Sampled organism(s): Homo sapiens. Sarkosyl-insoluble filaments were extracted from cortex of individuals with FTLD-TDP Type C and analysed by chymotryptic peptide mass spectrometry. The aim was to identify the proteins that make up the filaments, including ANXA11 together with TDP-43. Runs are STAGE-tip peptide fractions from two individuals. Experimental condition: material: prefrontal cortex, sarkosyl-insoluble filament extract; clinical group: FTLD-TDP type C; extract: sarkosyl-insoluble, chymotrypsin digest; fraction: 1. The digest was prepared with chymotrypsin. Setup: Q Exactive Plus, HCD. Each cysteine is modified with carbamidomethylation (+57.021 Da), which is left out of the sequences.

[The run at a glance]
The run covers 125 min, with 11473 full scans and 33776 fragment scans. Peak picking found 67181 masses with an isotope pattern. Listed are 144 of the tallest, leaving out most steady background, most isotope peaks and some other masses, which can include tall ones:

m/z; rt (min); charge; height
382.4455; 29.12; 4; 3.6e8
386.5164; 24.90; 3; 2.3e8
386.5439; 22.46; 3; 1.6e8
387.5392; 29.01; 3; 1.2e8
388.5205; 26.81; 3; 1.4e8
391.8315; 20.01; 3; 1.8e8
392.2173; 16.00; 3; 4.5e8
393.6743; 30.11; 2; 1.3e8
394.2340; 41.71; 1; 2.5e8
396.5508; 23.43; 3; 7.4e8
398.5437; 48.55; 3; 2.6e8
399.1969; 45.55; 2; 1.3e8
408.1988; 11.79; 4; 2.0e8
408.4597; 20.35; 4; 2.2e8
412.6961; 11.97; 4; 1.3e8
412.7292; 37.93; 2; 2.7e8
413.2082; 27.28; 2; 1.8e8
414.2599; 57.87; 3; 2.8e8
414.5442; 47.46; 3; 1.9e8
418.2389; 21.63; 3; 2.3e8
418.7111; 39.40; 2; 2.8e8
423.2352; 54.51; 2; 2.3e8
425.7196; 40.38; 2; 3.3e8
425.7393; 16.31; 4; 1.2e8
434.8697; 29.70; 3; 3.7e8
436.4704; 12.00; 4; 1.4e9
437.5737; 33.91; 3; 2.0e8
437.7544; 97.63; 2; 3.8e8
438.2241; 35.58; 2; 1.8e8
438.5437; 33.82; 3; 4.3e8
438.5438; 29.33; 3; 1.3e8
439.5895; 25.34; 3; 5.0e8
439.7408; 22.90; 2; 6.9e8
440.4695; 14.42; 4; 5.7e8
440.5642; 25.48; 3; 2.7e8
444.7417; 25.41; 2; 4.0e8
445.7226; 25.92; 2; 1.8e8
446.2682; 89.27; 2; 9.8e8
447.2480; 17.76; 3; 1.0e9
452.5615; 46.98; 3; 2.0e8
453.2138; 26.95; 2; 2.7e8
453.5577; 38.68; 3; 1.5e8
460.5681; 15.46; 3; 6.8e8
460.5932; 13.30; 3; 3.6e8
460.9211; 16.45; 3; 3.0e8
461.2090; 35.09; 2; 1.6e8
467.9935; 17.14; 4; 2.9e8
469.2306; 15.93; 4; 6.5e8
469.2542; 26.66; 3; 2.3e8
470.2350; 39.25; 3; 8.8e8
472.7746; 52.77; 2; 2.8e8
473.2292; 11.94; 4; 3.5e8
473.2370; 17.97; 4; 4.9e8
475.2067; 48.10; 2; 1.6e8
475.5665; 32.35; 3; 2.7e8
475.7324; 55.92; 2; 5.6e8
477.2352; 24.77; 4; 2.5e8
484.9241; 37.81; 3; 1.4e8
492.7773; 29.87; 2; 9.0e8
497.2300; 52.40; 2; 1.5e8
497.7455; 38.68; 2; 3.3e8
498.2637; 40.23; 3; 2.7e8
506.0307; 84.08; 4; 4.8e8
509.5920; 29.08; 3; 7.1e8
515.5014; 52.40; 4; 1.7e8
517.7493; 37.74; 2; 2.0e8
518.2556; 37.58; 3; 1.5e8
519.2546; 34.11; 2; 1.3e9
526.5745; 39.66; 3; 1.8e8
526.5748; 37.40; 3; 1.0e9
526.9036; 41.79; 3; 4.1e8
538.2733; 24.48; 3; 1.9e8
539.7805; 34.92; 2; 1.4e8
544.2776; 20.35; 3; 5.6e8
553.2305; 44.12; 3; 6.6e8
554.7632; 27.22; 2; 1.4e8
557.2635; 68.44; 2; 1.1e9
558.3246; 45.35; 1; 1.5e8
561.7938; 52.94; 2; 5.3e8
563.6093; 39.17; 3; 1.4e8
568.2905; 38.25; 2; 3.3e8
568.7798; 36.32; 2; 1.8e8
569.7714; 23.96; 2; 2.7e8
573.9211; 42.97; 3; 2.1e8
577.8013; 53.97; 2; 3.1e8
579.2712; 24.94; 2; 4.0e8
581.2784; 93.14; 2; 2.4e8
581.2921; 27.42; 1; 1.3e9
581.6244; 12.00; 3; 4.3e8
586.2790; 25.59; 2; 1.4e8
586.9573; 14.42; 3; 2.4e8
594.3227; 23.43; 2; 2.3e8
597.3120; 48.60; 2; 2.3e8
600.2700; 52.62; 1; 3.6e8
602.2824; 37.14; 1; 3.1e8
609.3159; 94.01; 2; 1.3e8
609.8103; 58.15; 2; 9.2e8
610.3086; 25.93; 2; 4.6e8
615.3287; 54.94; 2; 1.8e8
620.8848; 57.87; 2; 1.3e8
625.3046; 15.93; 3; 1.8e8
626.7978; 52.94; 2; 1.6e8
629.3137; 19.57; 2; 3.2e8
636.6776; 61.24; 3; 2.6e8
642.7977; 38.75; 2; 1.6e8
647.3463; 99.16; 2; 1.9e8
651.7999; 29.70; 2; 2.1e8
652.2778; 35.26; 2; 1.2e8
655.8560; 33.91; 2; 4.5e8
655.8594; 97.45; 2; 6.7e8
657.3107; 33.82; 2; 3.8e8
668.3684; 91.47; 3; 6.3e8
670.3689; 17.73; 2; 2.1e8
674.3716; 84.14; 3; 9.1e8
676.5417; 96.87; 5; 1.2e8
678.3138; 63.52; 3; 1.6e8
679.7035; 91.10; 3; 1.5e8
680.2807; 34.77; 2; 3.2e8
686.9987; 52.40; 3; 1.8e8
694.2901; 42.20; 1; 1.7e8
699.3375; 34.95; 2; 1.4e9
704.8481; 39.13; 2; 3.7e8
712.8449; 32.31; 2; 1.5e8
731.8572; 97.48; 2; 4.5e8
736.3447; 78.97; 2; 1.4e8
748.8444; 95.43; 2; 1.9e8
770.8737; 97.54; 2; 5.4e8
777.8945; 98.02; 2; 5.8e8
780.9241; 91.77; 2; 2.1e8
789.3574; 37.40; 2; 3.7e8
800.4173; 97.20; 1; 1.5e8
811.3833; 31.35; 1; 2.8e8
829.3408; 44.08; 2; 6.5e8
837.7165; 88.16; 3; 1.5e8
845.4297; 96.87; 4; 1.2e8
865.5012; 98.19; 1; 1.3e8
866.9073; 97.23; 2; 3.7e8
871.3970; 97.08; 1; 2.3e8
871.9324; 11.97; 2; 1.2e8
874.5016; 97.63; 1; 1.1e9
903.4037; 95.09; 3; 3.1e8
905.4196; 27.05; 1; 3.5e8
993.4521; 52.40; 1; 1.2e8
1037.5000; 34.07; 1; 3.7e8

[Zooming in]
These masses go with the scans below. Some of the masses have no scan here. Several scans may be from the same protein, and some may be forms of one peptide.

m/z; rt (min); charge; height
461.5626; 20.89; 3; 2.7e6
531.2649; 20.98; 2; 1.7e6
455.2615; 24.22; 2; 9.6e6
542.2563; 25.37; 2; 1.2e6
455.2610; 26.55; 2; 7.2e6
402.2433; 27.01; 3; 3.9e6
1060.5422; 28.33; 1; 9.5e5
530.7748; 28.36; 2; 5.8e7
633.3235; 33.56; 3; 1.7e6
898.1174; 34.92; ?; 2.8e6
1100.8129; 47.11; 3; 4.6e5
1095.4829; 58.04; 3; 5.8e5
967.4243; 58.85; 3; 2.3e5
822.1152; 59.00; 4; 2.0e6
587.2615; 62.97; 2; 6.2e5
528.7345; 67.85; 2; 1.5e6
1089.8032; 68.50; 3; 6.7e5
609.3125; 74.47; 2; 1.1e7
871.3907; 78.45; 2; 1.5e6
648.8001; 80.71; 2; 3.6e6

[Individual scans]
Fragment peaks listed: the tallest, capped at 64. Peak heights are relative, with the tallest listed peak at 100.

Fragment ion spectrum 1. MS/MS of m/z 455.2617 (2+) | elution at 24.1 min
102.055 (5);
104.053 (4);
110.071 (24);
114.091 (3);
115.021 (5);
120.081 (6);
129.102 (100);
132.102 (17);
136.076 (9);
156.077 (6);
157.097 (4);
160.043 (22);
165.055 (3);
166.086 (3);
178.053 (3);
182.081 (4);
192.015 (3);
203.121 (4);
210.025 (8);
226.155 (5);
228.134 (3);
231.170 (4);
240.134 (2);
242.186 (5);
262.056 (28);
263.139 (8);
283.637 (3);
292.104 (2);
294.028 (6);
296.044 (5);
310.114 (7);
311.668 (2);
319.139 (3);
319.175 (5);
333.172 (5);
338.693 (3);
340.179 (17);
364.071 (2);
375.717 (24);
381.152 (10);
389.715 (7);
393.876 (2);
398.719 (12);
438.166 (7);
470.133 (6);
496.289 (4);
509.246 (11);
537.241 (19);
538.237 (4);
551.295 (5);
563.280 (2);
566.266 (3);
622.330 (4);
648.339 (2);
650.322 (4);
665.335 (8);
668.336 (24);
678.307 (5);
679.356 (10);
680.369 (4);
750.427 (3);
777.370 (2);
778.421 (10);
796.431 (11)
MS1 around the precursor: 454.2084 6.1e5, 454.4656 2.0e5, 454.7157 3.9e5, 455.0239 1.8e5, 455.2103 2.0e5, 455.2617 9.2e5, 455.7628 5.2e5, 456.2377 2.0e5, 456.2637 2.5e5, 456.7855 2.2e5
Proposed peptide: LKGDHAGVL, near certain, 99%
Explained peaks:
| m/z | ion |
|---|---|
| 110.071 | imm(H) |
| 114.091 | y1-18 |
| 132.102 | y1 |
| 228.134 | int(AGV) |
| 231.170 | y2 |
| 242.186 | b2 |
| 310.114 | int(GDH) |
| 311.668 | b6^2 |
| 340.179 | b7^2 |
| 381.152 | int(GDHA) |
| 389.715 | b8^2 |
| 398.719 | y8^2 |
| 496.289 | y5 |
| 551.295 | b5 |
| 622.330 | b6 |
| 650.322 | y7-18 |
| 668.336 | y7 |
| 679.356 | b7 |
| 750.427 | a8 |
| 778.421 | b8 |
| 796.431 | y8 |

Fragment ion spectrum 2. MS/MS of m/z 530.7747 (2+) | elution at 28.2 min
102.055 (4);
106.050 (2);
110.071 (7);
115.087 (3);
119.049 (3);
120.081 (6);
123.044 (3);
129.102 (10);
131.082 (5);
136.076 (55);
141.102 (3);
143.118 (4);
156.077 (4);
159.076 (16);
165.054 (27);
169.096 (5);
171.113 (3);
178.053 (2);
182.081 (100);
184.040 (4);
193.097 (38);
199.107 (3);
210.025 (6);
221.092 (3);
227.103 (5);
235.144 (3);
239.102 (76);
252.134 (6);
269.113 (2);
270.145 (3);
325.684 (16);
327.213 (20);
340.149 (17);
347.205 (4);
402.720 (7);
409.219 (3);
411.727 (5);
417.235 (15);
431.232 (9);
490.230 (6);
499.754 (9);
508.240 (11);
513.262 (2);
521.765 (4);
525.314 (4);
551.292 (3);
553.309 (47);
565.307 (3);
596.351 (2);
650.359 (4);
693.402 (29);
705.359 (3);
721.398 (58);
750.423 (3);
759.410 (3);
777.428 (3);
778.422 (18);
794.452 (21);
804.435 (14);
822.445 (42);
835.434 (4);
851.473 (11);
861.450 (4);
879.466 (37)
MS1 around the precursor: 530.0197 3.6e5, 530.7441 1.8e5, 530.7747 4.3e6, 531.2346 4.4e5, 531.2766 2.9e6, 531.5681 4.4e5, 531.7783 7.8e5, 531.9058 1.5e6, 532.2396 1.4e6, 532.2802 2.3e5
Proposed peptide: VARPEPATGY, near certain, 99%
Explained peaks:
| m/z | ion |
|---|---|
| 102.055 | imm(E) |
| 131.082 | int(TG-28) |
| 136.076 | imm(Y) |
| 141.102 | int(PA-28) |
| 143.118 | a2 |
| 159.076 | int(TG) |
| 169.096 | int(PA) |
| 171.113 | b2 |
| 182.081 | y1 |
| 199.107 | int(PE-28) |
| 221.092 | y2-18 |
| 227.103 | int(PE) |
| 239.102 | y2 |
| 252.134 | int(PAT-18) |
| 270.145 | int(PAT) |
| 325.684 | b6^2 |
| 327.213 | b3 |
| 340.149 | y3 |
| 402.720 | b8-18^2 |
| 411.727 | b8^2 |
| 431.232 | b9-18^2 |
| 490.230 | y5-18 |
| 508.240 | y5 |
| 521.765 | precursor-18^2 |
| 525.314 | a5 |
| 553.309 | b5 |
| 650.359 | b6 |
| 693.402 | a7 |
| 721.398 | b7 |
| 794.452 | a8 |
| 804.435 | b8-18 |
| 822.445 | b8 |
| 851.473 | a9 |
| 861.450 | b9-18 |
| 879.466 | b9 |

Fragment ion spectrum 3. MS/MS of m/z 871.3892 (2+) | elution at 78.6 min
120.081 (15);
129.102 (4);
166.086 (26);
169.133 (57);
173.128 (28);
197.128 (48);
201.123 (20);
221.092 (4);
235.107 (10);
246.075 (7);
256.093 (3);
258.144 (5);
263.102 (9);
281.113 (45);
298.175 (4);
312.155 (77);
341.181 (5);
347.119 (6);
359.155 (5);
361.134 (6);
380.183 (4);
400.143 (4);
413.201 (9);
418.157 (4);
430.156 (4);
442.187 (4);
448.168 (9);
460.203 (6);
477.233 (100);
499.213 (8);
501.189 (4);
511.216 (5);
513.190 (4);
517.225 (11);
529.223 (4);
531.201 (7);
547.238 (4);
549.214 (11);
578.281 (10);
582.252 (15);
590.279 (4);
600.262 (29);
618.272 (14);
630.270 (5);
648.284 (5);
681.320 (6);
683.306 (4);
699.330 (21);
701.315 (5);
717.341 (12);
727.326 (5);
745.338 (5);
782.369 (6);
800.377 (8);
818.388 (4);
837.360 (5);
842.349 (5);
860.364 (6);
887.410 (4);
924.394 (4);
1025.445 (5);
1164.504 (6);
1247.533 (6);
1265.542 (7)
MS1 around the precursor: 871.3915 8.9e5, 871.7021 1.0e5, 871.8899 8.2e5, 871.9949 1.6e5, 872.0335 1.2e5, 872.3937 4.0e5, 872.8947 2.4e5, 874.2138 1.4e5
Proposed peptide: TVGSDSAVTSSGDTPVDF, near certain, 99%
Explained peaks:
| m/z | ion |
|---|---|
| 120.081 | imm(F) |
| 166.086 | y1 |
| 169.133 | int(PV-28) |
| 173.128 | a2 |
| 197.128 | int(PV) |
| 201.123 | b2 |
| 258.144 | b3 |
| 263.102 | y2-18 |
| 281.113 | y2 |
| 298.175 | int(TPV) |
| 312.155 | int(PVD) |
| 347.119 | int(GSDS) |
| 359.155 | int(VGSD) |
| 361.134 | int(SDSA) |
| 380.183 | y3 |
| 413.201 | int(DTPV) |
| 460.203 | b5 |
| 477.233 | y4 |
| 529.223 | b6-18 |
| 547.238 | b6 |
| 578.281 | y5 |
| 590.279 | a7 |
| 600.262 | b7-18 |
| 618.272 | b7 |
| 699.330 | b8-18 |
| 717.341 | b8 |
| 800.377 | b9-18 |
| 818.388 | b9 |
| 837.360 | y8 |
| 887.410 | b10-18 |
| 924.394 | y9 |
| 1025.445 | y10 |
| 1164.504 | b13 |
| 1247.533 | b14-18 |
| 1265.542 | b14 |

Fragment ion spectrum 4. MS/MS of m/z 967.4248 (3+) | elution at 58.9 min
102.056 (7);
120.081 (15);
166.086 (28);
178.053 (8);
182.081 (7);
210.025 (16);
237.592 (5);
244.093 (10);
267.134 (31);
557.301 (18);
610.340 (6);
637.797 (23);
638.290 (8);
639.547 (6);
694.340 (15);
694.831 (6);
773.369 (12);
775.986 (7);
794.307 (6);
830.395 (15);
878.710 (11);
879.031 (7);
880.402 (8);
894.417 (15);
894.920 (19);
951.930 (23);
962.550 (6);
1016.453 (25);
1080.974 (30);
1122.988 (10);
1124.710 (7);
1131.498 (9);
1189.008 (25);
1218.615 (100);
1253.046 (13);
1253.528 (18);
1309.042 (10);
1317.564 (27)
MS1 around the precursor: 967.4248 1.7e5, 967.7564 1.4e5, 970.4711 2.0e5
Proposed peptide: ERNVSTRQGMDLSANQDEETDQETF, near certain, 99%
Explained peaks:
| m/z | ion |
|---|---|
| 102.056 | a1 |
| 120.081 | imm(F) |
| 166.086 | y1 |
| 244.093 | int(QD) |
| 267.134 | y2 |
| 637.797 | b11^2 |
| 694.340 | b12^2 |
| 773.369 | b14^2 |
| 830.395 | b15^2 |
| 894.417 | b16^2 |
| 894.920 | b16^2 isotope |
| 951.930 | b17^2 |
| 1016.453 | b18^2 |
| 1080.974 | b19^2 |
| 1122.988 | b20-17^2 |
| 1131.498 | b20^2 |
| 1189.008 | b21^2 |
| 1253.046 | b22^2 |
| 1309.042 | b23-17^2 |
| 1317.564 | b23^2 |

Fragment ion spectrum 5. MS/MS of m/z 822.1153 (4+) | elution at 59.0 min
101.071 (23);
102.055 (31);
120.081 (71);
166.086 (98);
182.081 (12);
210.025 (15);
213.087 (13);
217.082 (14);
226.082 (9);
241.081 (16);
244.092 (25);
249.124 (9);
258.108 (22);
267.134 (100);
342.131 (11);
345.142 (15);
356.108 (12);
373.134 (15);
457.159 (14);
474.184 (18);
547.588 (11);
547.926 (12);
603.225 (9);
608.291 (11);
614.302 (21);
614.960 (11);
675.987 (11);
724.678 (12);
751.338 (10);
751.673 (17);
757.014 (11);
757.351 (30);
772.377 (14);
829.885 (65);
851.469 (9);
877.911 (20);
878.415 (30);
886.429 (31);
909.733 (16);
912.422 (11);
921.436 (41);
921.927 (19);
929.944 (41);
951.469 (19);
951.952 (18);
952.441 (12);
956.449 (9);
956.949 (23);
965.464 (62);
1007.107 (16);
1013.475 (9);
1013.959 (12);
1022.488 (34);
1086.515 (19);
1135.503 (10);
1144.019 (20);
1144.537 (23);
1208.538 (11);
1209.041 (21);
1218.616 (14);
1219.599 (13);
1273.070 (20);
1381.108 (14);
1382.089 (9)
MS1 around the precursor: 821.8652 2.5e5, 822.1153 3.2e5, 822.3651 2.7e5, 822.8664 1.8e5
Proposed peptide: QAANERNVSTRQGMDLSANQDEETDQETF at M+1, near certain, 99%
Explained peaks:
| m/z | ion |
|---|---|
| 101.071 | a1 |
| 102.055 | imm(E) |
| 120.081 | imm(F) |
| 166.086 | y1 |
| 217.082 | int(TD) |
| 226.082 | int(NE-18) |
| 244.092 | int(NE) |
| 249.124 | y2-18 |
| 258.108 | int(QE) |
| 267.134 | y2 |
| 345.142 | int(TDQ) |
| 373.134 | int(QDE) |
| 474.184 | int(ETDQ) |
| 724.678 | b20^3 |
| 772.377 | b14^2 |
| 829.885 | b15^2 |
| 877.911 | b16-17^2 |
| 878.415 | b16-17^2 isotope |
| 886.429 | b16^2 |
| 921.436 | b17-17^2 |
| 929.944 | b17^2 |
| 956.449 | b18-18^2 |
| 956.949 | b18-17^2 |
| 965.464 | b18^2 |
| 1013.475 | b19-18^2 |
| 1022.488 | b19^2 |
| 1086.515 | b20^2 |
| 1144.019 | b21^2 |
| 1208.538 | b22^2 |
| 1209.041 | b22^2 isotope |
| 1273.070 | b23^2 |
| 1381.108 | b25^2 |

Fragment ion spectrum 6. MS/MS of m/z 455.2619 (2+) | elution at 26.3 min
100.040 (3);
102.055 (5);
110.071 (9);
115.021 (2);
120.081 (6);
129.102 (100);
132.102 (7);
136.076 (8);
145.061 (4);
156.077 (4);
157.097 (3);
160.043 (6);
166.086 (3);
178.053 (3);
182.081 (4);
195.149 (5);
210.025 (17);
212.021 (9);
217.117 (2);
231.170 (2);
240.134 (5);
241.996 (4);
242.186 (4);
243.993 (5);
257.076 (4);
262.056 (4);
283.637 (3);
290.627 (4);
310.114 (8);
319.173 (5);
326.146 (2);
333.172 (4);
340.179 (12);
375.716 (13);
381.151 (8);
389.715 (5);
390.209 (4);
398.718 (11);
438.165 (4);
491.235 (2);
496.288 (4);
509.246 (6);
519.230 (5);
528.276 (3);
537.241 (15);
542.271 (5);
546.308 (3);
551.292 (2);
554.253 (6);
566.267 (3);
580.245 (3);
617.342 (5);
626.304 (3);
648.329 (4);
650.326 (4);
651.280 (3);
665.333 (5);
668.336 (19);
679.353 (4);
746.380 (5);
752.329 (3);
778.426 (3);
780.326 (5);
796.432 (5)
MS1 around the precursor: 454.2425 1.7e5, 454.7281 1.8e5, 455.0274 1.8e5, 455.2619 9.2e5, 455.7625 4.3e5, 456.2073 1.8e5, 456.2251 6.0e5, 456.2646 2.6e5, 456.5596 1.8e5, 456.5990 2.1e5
The same precursor as scan 1, but 2 min later. Recurring here: that scan's b8, b8^2, y1, y2, y5, y7, y8 and y8^2.
Proposed peptide: LKGDHAGVL, near certain, 99%
Explained peaks:
| m/z | ion |
|---|---|
| 110.071 | imm(H) |
| 132.102 | y1 |
| 231.170 | y2 |
| 242.186 | b2 |
| 310.114 | int(GDH) |
| 340.179 | b7^2 |
| 381.151 | int(GDHA) |
| 389.715 | b8^2 |
| 390.209 | y8-17^2 |
| 398.718 | y8^2 |
| 496.288 | y5 |
| 551.292 | b5 |
| 650.326 | y7-18 |
| 668.336 | y7 |
| 679.353 | b7 |
| 778.426 | b8 |
| 796.432 | y8 |

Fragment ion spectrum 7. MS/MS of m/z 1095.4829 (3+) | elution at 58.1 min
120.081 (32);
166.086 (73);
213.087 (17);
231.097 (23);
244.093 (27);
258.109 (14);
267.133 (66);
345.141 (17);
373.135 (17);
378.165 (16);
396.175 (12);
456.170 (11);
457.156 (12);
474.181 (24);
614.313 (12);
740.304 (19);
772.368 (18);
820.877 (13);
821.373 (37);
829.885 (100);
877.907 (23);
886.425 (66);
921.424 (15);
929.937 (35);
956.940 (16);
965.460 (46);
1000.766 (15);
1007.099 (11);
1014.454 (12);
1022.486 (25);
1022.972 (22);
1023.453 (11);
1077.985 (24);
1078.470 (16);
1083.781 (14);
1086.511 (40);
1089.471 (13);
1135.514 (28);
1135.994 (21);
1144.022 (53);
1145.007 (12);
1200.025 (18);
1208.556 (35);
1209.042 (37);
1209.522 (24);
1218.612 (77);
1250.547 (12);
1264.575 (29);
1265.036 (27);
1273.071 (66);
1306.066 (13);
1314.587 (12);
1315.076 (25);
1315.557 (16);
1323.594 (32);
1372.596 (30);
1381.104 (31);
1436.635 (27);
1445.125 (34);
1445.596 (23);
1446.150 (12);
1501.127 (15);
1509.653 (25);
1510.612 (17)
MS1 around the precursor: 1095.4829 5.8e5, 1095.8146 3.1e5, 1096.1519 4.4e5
Against scan 4, the neutral mass is about 384.17 Da heavier. Shared peaks include that scan's y1 and y2. Moved by the same mass, divided by the ion's charge: scan 4's b11^2 to 829.885 (b15^2 here), b12^2 to 886.425 (b16^2 here), b14^2 to 965.460 (b18^2 here), b15^2 to 1022.486 (b19^2 here), b16^2 to 1086.511 (b20^2 here).
Proposed peptide: QAANERNVSTRQGMDLSANQDEETDQETF, near certain, 99%
Explained peaks:
| m/z | ion |
|---|---|
| 120.081 | imm(F) |
| 166.086 | y1 |
| 213.087 | int(ET-18) |
| 231.097 | int(ET) |
| 244.093 | int(NE) |
| 258.109 | int(QE) |
| 267.133 | y2 |
| 345.141 | int(TDQ) |
| 373.135 | int(QDE) |
| 378.165 | y3-18 |
| 396.175 | y3 |
| 474.181 | int(ETDQ) |
| 614.313 | b11^2 |
| 740.304 | y6 |
| 772.368 | b14^2 |
| 820.877 | b15-18^2 |
| 821.373 | b15-17^2 |
| 829.885 | b15^2 |
| 877.907 | b16-17^2 |
| 886.425 | b16^2 |
| 921.424 | b17-17^2 |
| 929.937 | b17^2 |
| 956.940 | b18-17^2 |
| 965.460 | b18^2 |
| 1022.486 | b19^2 |
| 1077.985 | b20-17^2 |
| 1086.511 | b20^2 |
| 1089.471 | precursor-18^3 |
| 1135.514 | b21-17^2 |
| 1144.022 | b21^2 |
| 1200.025 | b22-17^2 |
| 1208.556 | b22^2 |
| 1273.071 | b23^2 |
| 1314.587 | b24-18^2 |
| 1315.076 | b24-17^2 |
| 1323.594 | b24^2 |
| 1372.596 | b25-17^2 |
| 1381.104 | b25^2 |
| 1436.635 | b26-17^2 |
| 1445.125 | b26^2 |
| 1501.127 | b27-17^2 |
| 1509.653 | b27^2 |

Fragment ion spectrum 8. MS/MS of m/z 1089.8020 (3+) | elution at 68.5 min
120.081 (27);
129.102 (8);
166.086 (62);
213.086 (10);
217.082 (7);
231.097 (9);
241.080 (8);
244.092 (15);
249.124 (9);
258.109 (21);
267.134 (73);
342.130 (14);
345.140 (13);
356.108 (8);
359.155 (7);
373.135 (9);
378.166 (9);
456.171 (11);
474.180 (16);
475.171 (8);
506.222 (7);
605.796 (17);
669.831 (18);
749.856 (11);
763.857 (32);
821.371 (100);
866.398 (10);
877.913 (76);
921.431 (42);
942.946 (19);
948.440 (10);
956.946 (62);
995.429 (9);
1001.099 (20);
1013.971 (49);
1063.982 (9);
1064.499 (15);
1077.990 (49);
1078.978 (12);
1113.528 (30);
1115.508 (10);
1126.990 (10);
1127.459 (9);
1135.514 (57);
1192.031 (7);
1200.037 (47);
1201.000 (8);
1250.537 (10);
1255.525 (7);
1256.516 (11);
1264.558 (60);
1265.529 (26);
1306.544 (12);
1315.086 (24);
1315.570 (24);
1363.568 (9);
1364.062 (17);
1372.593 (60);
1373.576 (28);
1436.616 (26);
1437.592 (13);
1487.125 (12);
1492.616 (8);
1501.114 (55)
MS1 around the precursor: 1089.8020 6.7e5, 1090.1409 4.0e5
Against scan 7, the neutral mass is about 17.04 Da lighter. Recurring here: scan 7's y1 and y2. Shifted by that mass, divided by the ion's charge: scan 7's b11^2 to 605.796, b14^2 to 763.857, b15^2 to 821.371, b16^2 to 877.913, b17^2 to 921.431.
Proposed peptide: [-17.0265]-QAANERNVSTRQGMDLSANQDEETDQETF, near certain, 99%
Explained peaks:
| m/z | ion |
|---|---|
| 120.081 | imm(F) |
| 166.086 | y1 |
| 213.086 | int(ET-18) |
| 217.082 | int(TD) |
| 231.097 | int(ET) |
| 244.092 | int(NE) |
| 249.124 | y2-18 |
| 258.109 | int(QE) |
| 267.134 | y2 |
| 345.140 | int(TDQ) |
| 359.155 | int(QET) |
| 373.135 | int(QDE) |
| 378.166 | y3-18 |
| 474.180 | int(ETDQ) |
| 506.222 | y4-18 |
| 605.796 | b11^2 |
| 669.831 | b12^2 |
| 763.857 | b14^2 |
| 821.371 | b15^2 |
| 866.398 | b8 |
| 877.913 | b16^2 |
| 921.431 | b17^2 |
| 948.440 | b18-17^2 |
| 956.946 | b18^2 |
| 1013.971 | b19^2 |
| 1077.990 | b20^2 |
| 1126.990 | b21-17^2 |
| 1135.514 | b21^2 |
| 1200.037 | b22^2 |
| 1264.558 | b23^2 |
| 1315.086 | b24^2 |
| 1363.568 | b25-18^2 |
| 1364.062 | b25-17^2 |
| 1372.593 | b25^2 |
| 1436.616 | b26^2 |
| 1492.616 | b27-17^2 |

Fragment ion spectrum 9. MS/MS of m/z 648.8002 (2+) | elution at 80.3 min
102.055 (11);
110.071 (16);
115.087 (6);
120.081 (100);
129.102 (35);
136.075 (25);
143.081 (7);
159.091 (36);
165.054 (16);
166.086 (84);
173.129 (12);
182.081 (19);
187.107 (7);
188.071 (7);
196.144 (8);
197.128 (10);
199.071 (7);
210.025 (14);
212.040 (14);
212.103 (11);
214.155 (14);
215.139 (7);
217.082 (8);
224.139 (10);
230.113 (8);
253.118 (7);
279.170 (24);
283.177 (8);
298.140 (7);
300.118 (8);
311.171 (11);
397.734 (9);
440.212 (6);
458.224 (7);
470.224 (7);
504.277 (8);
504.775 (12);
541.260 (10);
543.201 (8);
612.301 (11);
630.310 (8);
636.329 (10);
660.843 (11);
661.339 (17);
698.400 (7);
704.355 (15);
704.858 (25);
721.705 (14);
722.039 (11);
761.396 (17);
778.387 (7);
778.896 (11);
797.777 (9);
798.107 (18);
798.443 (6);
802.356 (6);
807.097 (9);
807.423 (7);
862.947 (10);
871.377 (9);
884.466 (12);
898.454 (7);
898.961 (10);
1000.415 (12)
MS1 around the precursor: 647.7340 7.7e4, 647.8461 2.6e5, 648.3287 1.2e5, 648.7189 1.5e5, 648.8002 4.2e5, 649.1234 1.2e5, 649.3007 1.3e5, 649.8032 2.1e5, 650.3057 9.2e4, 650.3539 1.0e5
Proposed peptide: AASVETAGDSELF, near certain, 99%
Explained peaks:
| m/z | ion |
|---|---|
| 102.055 | imm(E) |
| 115.087 | a2 |
| 120.081 | imm(F) |
| 143.081 | b2 |
| 166.086 | y1 |
| 212.103 | b3-18 |
| 230.113 | b3 |
| 279.170 | y2 |
| 311.171 | b4-18 |
| 440.212 | b5-18 |
| 458.224 | b5 |
| 541.260 | b6-18 |
| 612.301 | b7-18 |
| 630.310 | b7 |
| 802.356 | b9 |
| 871.377 | b10-18 |
| 1000.415 | b11-18 |

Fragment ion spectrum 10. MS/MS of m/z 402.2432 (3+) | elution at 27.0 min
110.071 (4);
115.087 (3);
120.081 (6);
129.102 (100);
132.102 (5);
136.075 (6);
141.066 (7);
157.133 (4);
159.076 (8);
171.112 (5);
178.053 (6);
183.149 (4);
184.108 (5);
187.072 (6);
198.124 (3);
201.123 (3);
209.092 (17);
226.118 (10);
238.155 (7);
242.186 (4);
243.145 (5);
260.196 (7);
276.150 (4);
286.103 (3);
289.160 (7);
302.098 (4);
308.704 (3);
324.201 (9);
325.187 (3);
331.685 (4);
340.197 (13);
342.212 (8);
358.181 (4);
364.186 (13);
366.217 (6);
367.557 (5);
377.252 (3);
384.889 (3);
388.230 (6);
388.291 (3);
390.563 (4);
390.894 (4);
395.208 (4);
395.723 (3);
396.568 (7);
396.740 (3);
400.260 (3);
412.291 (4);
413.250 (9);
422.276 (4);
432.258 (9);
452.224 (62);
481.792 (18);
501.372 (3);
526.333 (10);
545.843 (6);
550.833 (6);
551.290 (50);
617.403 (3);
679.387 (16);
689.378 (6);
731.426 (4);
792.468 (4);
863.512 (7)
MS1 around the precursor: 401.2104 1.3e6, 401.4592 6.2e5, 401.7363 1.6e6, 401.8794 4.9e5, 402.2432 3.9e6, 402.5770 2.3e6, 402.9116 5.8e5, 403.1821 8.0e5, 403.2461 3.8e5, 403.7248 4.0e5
Proposed peptide: NKVAIKVGGRY, near certain, 99%
Explained peaks:
| m/z | ion |
|---|---|
| 136.075 | imm(Y) |
| 171.112 | int(VA) |
| 198.124 | b4-18^2 |
| 226.118 | b2-17 |
| 242.186 | int(IK) |
| 243.145 | b2 |
| 276.150 | y5^2 |
| 324.201 | b3-18 |
| 325.187 | b3-17 |
| 331.685 | y6-17^2 |
| 340.197 | y6^2 |
| 342.212 | b3 |
| 377.252 | b7^2 |
| 388.230 | y7-17^2 |
| 396.568 | precursor-17^3 |
| 396.740 | y7^2 |
| 412.291 | int(KVAI) |
| 413.250 | b4 |
| 432.258 | y8^2 |
| 452.224 | y4 |
| 481.792 | y9^2 |
| 526.333 | b5 |
| 545.843 | y10^2 |
| 551.290 | y5 |
| 679.387 | y6 |
| 792.468 | y7 |
| 863.512 | y8 |

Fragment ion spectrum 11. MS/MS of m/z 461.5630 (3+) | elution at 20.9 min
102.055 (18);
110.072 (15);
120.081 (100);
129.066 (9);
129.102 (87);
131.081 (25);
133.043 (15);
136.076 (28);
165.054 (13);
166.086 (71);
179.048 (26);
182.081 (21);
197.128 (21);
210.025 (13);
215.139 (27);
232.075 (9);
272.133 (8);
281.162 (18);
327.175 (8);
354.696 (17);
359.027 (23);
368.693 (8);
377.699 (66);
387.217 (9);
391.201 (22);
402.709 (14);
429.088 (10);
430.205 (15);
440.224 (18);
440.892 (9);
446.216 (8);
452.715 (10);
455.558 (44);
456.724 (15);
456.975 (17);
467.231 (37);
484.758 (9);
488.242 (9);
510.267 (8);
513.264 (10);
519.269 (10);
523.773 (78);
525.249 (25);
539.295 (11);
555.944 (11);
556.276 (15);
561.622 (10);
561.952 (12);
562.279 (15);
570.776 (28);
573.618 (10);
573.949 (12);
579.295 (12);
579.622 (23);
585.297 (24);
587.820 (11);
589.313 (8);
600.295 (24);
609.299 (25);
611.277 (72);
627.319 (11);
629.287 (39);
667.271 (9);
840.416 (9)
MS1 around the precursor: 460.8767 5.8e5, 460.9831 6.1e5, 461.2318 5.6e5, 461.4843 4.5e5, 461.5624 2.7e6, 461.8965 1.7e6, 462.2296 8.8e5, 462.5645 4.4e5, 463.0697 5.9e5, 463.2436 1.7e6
Proposed peptide: EIDRDTKKCAF, near certain, 99%
Explained peaks:
| m/z | ion |
|---|---|
| 102.055 | a1 |
| 120.081 | imm(F) |
| 133.043 | imm(C(cam)) |
| 166.086 | y1 |
| 215.139 | a2 |
| 232.075 | int(CA) |
| 272.133 | int(DR) |
| 327.175 | y5^2 |
| 368.693 | y6-18^2 |
| 377.699 | y6^2 |
| 455.558 | precursor-18^3 |
| 484.758 | b8-18^2 |
| 513.264 | y8^2 |
| 525.249 | y4 |
| 570.776 | y9^2 |
| 600.295 | b10-18^2 |
| 609.299 | b10^2 |
| 611.277 | b5-18 |
| 627.319 | y10^2 |
| 629.287 | b5 |
| 840.416 | b7-18 |

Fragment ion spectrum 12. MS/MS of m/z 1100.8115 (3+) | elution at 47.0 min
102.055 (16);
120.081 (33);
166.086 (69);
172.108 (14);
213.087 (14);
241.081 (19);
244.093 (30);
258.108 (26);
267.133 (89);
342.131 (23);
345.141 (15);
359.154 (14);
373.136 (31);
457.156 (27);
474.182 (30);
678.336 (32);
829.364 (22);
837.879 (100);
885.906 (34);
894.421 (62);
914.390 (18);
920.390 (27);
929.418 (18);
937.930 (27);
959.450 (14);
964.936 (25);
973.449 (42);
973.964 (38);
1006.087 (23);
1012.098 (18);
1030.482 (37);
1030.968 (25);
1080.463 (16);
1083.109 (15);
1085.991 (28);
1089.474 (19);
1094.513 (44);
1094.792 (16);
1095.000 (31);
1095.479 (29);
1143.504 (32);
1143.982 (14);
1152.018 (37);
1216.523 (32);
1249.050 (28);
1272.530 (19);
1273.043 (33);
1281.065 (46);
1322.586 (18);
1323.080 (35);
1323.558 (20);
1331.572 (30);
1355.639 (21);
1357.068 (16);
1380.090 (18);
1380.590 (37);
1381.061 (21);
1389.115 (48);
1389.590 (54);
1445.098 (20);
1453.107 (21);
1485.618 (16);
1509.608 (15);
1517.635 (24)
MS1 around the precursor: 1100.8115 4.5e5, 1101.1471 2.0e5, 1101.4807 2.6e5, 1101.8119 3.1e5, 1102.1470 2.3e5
Relative to scan 7, this peptide measures about 15.99 Da heavier. Shared peaks include scan 7's y1 and y2. Shifted by that mass, divided by the ion's charge: scan 7's b15^2 to 837.879, b16^2 to 894.421, b17^2 to 937.930, b18^2 to 973.449, b19^2 to 1030.482.
Proposed peptide: QAANERNVSTRQGM[+15.9949]DLSANQDEETDQETF, near certain, 99%
Explained peaks:
| m/z | ion |
|---|---|
| 102.055 | imm(E) |
| 120.081 | imm(F) |
| 166.086 | y1 |
| 172.108 | a2 |
| 244.093 | int(NE) |
| 258.108 | int(QE) |
| 267.133 | y2 |
| 345.141 | int(TDQ) |
| 359.154 | int(QET) |
| 373.136 | int(QDE) |
| 474.182 | int(ETDQ) |
| 678.336 | b12^2 |
| 829.364 | b15-17^2 |
| 837.879 | b15^2 |
| 885.906 | b16-17^2 |
| 894.421 | b16^2 |
| 929.418 | b17-17^2 |
| 937.930 | b17^2 |
| 964.936 | b18-17^2 |
| 973.449 | b18^2 |
| 1030.482 | b19^2 |
| 1085.991 | b20-17^2 |
| 1094.513 | b20^2 |
| 1094.792 | precursor-18^3 |
| 1143.504 | b21-17^2 |
| 1152.018 | b21^2 |
| 1216.523 | b22^2 |
| 1272.530 | b23-17^2 |
| 1281.065 | b23^2 |
| 1322.586 | b24-18^2 |
| 1323.080 | b24-17^2 |
| 1331.572 | b24^2 |
| 1380.090 | b25-18^2 |
| 1380.590 | b25-17^2 |
| 1389.115 | b25^2 |
| 1453.107 | b26^2 |
| 1517.635 | b27^2 |

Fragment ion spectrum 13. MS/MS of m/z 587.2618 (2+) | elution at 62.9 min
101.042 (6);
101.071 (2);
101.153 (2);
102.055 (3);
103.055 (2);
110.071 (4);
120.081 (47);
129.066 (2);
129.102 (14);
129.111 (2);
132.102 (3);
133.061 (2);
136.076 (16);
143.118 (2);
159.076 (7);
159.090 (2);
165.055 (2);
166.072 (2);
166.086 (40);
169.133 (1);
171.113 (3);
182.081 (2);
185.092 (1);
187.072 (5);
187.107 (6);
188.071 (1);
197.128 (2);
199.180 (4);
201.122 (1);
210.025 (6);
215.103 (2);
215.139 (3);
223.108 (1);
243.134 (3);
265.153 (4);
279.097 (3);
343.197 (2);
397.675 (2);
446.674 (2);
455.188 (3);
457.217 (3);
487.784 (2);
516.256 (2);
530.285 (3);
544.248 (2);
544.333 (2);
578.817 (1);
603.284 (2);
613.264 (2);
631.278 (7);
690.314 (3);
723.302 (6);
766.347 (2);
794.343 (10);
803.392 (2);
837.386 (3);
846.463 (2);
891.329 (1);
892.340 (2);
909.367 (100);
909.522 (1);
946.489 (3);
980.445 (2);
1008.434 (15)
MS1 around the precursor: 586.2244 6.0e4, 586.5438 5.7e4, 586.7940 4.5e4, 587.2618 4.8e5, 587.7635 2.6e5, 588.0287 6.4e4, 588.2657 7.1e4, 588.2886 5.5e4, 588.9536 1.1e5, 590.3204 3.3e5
Proposed peptide: DANRSSYDVF, near certain, 99%
Explained peaks:
| m/z | ion |
|---|---|
| 120.081 | imm(F) |
| 136.076 | imm(Y) |
| 159.076 | a2 |
| 166.086 | y1 |
| 187.072 | b2 |
| 187.107 | int(DV-28) |
| 215.103 | int(DV) |
| 265.153 | y2 |
| 279.097 | int(YD) |
| 397.675 | b7^2 |
| 446.674 | b8-17^2 |
| 455.188 | b8^2 |
| 457.217 | b4 |
| 544.248 | b5 |
| 603.284 | a6 |
| 613.264 | b6-18 |
| 631.278 | b6 |
| 766.347 | a7 |
| 794.343 | b7 |
| 892.340 | b8-17 |
| 909.367 | b8 |
| 980.445 | a9 |
| 1008.434 | b9 |

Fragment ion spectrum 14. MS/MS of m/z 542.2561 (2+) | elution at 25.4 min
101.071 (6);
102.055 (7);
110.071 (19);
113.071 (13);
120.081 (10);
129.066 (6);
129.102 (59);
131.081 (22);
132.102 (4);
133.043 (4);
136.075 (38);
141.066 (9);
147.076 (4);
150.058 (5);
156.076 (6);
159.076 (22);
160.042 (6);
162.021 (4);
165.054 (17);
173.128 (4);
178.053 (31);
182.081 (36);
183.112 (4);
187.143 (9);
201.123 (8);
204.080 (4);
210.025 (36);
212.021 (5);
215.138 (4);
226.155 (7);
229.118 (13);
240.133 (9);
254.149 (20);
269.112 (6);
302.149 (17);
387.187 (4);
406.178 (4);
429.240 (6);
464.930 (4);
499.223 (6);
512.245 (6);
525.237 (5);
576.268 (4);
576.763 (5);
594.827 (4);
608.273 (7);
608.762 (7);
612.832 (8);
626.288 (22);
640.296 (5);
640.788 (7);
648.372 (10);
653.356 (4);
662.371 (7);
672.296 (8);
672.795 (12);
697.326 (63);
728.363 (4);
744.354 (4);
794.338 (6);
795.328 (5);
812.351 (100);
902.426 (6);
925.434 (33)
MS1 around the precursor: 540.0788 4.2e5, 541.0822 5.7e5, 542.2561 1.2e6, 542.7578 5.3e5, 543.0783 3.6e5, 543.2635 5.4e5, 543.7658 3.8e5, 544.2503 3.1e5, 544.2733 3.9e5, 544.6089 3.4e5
Proposed peptide: GTLDANRSSY, near certain, 99%
Explained peaks:
| m/z | ion |
|---|---|
| 131.081 | a2 |
| 136.075 | imm(Y) |
| 141.066 | b2-18 |
| 159.076 | b2 |
| 182.081 | y1 |
| 187.143 | int(TL-28) |
| 201.123 | int(LD-28) |
| 215.138 | int(TL) |
| 229.118 | int(LD) |
| 254.149 | b3-18 |
| 269.112 | y2 |
| 387.187 | b4 |
| 512.245 | y4 |
| 608.273 | y5-18 |
| 626.288 | y5 |
| 697.326 | y6 |
| 728.363 | b7 |
| 794.338 | y7-18 |
| 795.328 | y7-17 |
| 812.351 | y7 |
| 902.426 | b9 |
| 925.434 | y8 |

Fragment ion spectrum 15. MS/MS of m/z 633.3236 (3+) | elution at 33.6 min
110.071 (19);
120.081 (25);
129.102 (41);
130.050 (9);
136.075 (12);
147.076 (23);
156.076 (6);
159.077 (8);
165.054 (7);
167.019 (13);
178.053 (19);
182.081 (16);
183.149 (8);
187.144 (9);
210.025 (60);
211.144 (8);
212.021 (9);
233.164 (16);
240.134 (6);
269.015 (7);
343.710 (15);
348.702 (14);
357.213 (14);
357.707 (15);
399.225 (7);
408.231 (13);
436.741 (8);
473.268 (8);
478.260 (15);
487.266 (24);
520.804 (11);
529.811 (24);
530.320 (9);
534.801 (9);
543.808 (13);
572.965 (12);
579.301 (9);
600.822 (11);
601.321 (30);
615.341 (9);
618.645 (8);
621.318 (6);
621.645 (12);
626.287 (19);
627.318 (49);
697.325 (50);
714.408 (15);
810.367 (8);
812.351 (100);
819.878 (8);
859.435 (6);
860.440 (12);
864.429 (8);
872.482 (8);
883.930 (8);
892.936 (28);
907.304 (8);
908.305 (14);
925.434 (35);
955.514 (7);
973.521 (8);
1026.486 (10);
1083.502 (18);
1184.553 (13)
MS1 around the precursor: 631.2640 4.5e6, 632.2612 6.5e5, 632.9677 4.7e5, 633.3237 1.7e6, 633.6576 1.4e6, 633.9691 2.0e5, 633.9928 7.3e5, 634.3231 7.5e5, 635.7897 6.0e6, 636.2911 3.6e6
Relative to scan 14, the neutral mass is about 814.45 Da heavier. The peaks in common include that scan's y1, y5, y6, y7 and y8. Shifted by that mass: scan 14's b2 to 973.521 (b9 here).
Proposed peptide: IGCRKVTGTLDANRSSY, near certain, 99%
Explained peaks:
| m/z | ion |
|---|---|
| 136.075 | imm(Y) |
| 159.077 | int(TG) |
| 182.081 | y1 |
| 348.702 | b6-18^2 |
| 357.707 | b6^2 |
| 399.225 | b7-18^2 |
| 408.231 | b7^2 |
| 436.741 | b8^2 |
| 478.260 | b9-18^2 |
| 487.266 | b9^2 |
| 534.801 | b10-18^2 |
| 543.808 | b10^2 |
| 601.321 | b11^2 |
| 615.341 | b5 |
| 626.287 | y5 |
| 627.318 | precursor-18^3 |
| 697.325 | y6 |
| 714.408 | b6 |
| 812.351 | y7 |
| 864.429 | y15^2 |
| 872.482 | b8 |
| 883.930 | y16-18^2 |
| 892.936 | y16^2 |
| 925.434 | y8 |
| 955.514 | b9-18 |
| 973.521 | b9 |
| 1026.486 | y9 |
| 1083.502 | y10 |
| 1184.553 | y11 |

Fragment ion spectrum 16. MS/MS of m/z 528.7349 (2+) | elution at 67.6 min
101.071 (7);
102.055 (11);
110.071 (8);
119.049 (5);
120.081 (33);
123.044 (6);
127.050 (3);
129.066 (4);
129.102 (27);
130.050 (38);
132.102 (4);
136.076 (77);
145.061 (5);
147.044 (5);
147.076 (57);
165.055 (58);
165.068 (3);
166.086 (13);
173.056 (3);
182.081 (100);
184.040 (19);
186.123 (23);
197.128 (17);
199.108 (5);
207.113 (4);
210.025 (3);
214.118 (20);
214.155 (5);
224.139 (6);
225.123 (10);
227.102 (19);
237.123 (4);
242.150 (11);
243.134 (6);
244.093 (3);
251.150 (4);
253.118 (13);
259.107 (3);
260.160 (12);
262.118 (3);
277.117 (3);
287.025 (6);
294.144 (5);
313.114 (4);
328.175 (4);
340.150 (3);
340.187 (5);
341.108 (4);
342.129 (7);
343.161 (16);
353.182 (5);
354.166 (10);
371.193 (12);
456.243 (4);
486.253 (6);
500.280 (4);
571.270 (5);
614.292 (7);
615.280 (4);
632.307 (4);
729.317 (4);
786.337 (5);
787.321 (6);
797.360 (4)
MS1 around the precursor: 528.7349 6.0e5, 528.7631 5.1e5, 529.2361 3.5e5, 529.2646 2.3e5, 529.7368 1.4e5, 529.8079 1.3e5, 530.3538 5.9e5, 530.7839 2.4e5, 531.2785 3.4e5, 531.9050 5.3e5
Proposed peptide: QLEFNDGAY, near certain, 99%
Explained peaks:
| m/z | ion |
|---|---|
| 101.071 | a1 |
| 102.055 | imm(E) |
| 120.081 | imm(F) |
| 129.066 | int(GA) |
| 136.076 | imm(Y) |
| 145.061 | int(DG-28) |
| 173.056 | int(DG) |
| 182.081 | y1 |
| 214.155 | a2 |
| 224.139 | b2-18 |
| 225.123 | b2-17 |
| 242.150 | b2 |
| 243.134 | int(LE) |
| 244.093 | int(DGA) |
| 253.118 | y2 |
| 259.107 | int(EF-18) |
| 262.118 | int(FN) |
| 277.117 | int(EF) |
| 353.182 | b3-18 |
| 354.166 | b3-17 |
| 371.193 | b3 |
| 614.292 | b5-18 |
| 615.280 | b5-17 |
| 632.307 | b5 |
| 729.317 | b6-18 |
| 786.337 | b7-18 |
| 787.321 | b7-17 |

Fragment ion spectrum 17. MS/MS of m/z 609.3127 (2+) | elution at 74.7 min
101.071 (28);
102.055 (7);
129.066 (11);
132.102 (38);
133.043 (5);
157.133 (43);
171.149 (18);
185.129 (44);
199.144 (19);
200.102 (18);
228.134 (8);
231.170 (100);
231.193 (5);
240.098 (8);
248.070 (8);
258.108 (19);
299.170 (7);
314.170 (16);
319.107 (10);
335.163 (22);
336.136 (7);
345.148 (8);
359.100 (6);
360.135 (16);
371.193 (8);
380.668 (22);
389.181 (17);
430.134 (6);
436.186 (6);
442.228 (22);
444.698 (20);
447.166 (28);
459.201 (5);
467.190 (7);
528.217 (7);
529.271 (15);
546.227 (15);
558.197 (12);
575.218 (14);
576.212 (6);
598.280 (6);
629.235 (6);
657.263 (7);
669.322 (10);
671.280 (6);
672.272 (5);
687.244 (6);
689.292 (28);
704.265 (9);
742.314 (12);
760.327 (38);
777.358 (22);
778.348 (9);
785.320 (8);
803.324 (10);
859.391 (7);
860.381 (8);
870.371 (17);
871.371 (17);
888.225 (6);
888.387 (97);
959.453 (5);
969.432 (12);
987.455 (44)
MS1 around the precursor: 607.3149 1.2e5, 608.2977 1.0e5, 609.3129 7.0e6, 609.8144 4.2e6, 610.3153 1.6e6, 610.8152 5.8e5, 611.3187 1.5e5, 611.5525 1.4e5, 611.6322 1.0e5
Proposed peptide: ALEQSCAQVVL, near certain, 99%
Explained peaks:
| m/z | ion |
|---|---|
| 101.071 | imm(Q) |
| 102.055 | imm(E) |
| 132.102 | y1 |
| 133.043 | imm(C(cam)) |
| 157.133 | a2 |
| 171.149 | int(VV-28) |
| 185.129 | b2 |
| 199.144 | int(VV) |
| 200.102 | int(AQ) |
| 228.134 | int(QV) |
| 231.170 | y2 |
| 240.098 | int(EQ-18) |
| 248.070 | int(SC) |
| 258.108 | int(EQ) |
| 299.170 | int(AQV) |
| 314.170 | b3 |
| 319.107 | int(SCA) |
| 360.135 | int(CAQ) |
| 371.193 | int(LEQ) |
| 442.228 | b4 |
| 447.166 | int(QSCA) |
| 459.201 | int(CAQV) |
| 671.280 | b6-18 |
| 672.272 | b6-17 |
| 689.292 | b6 |
| 742.314 | b7-18 |
| 760.327 | b7 |
| 870.371 | b8-18 |
| 871.371 | b8-18 isotope |
| 888.387 | b8 |
| 987.455 | b9 |

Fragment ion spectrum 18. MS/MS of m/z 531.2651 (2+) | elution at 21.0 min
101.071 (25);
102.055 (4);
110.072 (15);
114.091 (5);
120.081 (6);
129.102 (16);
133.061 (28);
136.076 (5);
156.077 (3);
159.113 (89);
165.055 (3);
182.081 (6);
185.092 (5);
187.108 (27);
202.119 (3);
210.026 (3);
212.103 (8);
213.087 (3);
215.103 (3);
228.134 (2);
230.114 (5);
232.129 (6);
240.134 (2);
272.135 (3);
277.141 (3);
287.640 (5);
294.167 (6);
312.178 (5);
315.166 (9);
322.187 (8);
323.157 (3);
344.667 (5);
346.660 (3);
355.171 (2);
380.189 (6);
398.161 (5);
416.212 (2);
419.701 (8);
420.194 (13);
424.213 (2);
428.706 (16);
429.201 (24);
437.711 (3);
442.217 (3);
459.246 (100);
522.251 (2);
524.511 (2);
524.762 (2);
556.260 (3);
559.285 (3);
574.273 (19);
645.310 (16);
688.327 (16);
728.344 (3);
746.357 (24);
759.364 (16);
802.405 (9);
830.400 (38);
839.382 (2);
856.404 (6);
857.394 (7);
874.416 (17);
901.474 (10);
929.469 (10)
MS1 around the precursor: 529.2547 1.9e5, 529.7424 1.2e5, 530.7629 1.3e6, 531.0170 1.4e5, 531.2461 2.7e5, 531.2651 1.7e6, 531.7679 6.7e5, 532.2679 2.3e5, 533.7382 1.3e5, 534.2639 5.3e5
Proposed peptide: SVQTADHRF at M+1, near certain, 99%
Explained peaks:
| m/z | ion |
|---|---|
| 101.071 | imm(Q) |
| 110.072 | imm(H) |
| 120.081 | imm(F) |
| 159.113 | a2 |
| 187.108 | b2 |
| 202.119 | int(QT-28) |
| 212.103 | int(QT-18) |
| 228.134 | int(VQ) |
| 230.114 | int(QT) |
| 287.640 | y4^2 |
| 294.167 | int(HR) |
| 315.166 | b3 |
| 322.187 | y2 |
| 323.157 | y5^2 |
| 416.212 | b4 |
| 428.706 | y7-18^2 |
| 429.201 | y7-17^2 |
| 437.711 | y7^2 |
| 442.217 | y3-17 |
| 459.246 | y3 |
| 522.251 | precursor-17^2 |
| 556.260 | y4-18 |
| 574.273 | y4 |
| 645.310 | y5 |
| 728.344 | y6-18 |
| 746.357 | y6 |
| 856.404 | y7-18 |
| 857.394 | y7-17 |
| 874.416 | y7 |

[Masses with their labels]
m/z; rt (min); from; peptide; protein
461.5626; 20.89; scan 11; EIDRDTKKCAF; FSCN1
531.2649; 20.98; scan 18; SVQTADHRF at M+1; FSCN1
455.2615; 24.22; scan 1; LKGDHAGVL; FSCN1
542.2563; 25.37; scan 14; GTLDANRSSY; FSCN1
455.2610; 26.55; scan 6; LKGDHAGVL; FSCN1
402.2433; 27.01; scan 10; NKVAIKVGGRY; FSCN1
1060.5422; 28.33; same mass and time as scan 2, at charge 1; VARPEPATGY; FSCN1
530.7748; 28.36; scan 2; VARPEPATGY; FSCN1
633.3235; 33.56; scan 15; IGCRKVTGTLDANRSSY; FSCN1
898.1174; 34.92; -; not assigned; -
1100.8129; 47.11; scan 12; QAANERNVSTRQGM[+15.9949]DLSANQDEETDQETF; FSCN1
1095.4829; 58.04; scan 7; QAANERNVSTRQGMDLSANQDEETDQETF; FSCN1
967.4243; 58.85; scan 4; ERNVSTRQGMDLSANQDEETDQETF; FSCN1
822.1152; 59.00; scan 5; QAANERNVSTRQGMDLSANQDEETDQETF at M+1; FSCN1
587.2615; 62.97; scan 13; DANRSSYDVF; FSCN1
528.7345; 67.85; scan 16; QLEFNDGAY; FSCN1
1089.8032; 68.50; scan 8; [-17.0265]-QAANERNVSTRQGMDLSANQDEETDQETF; FSCN1
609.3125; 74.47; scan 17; ALEQSCAQVVL; FSCN1
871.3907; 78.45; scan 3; TVGSDSAVTSSGDTPVDF; FSCN1
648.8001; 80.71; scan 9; AASVETAGDSELF; FSCN1

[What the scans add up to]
- Scans 1, 2, 3, 4, 5, 6, 7, 8, 9, 10, 11, 12, 13, 14, 15, 16, 17 and 18: 14 peptides of Fascin (FSCN1, Q16658). These scans cover residues 187-195, 203-212, 255-294, 297-307, 364-376, 395-423, 434-451 and 459-478 of its 493 residues.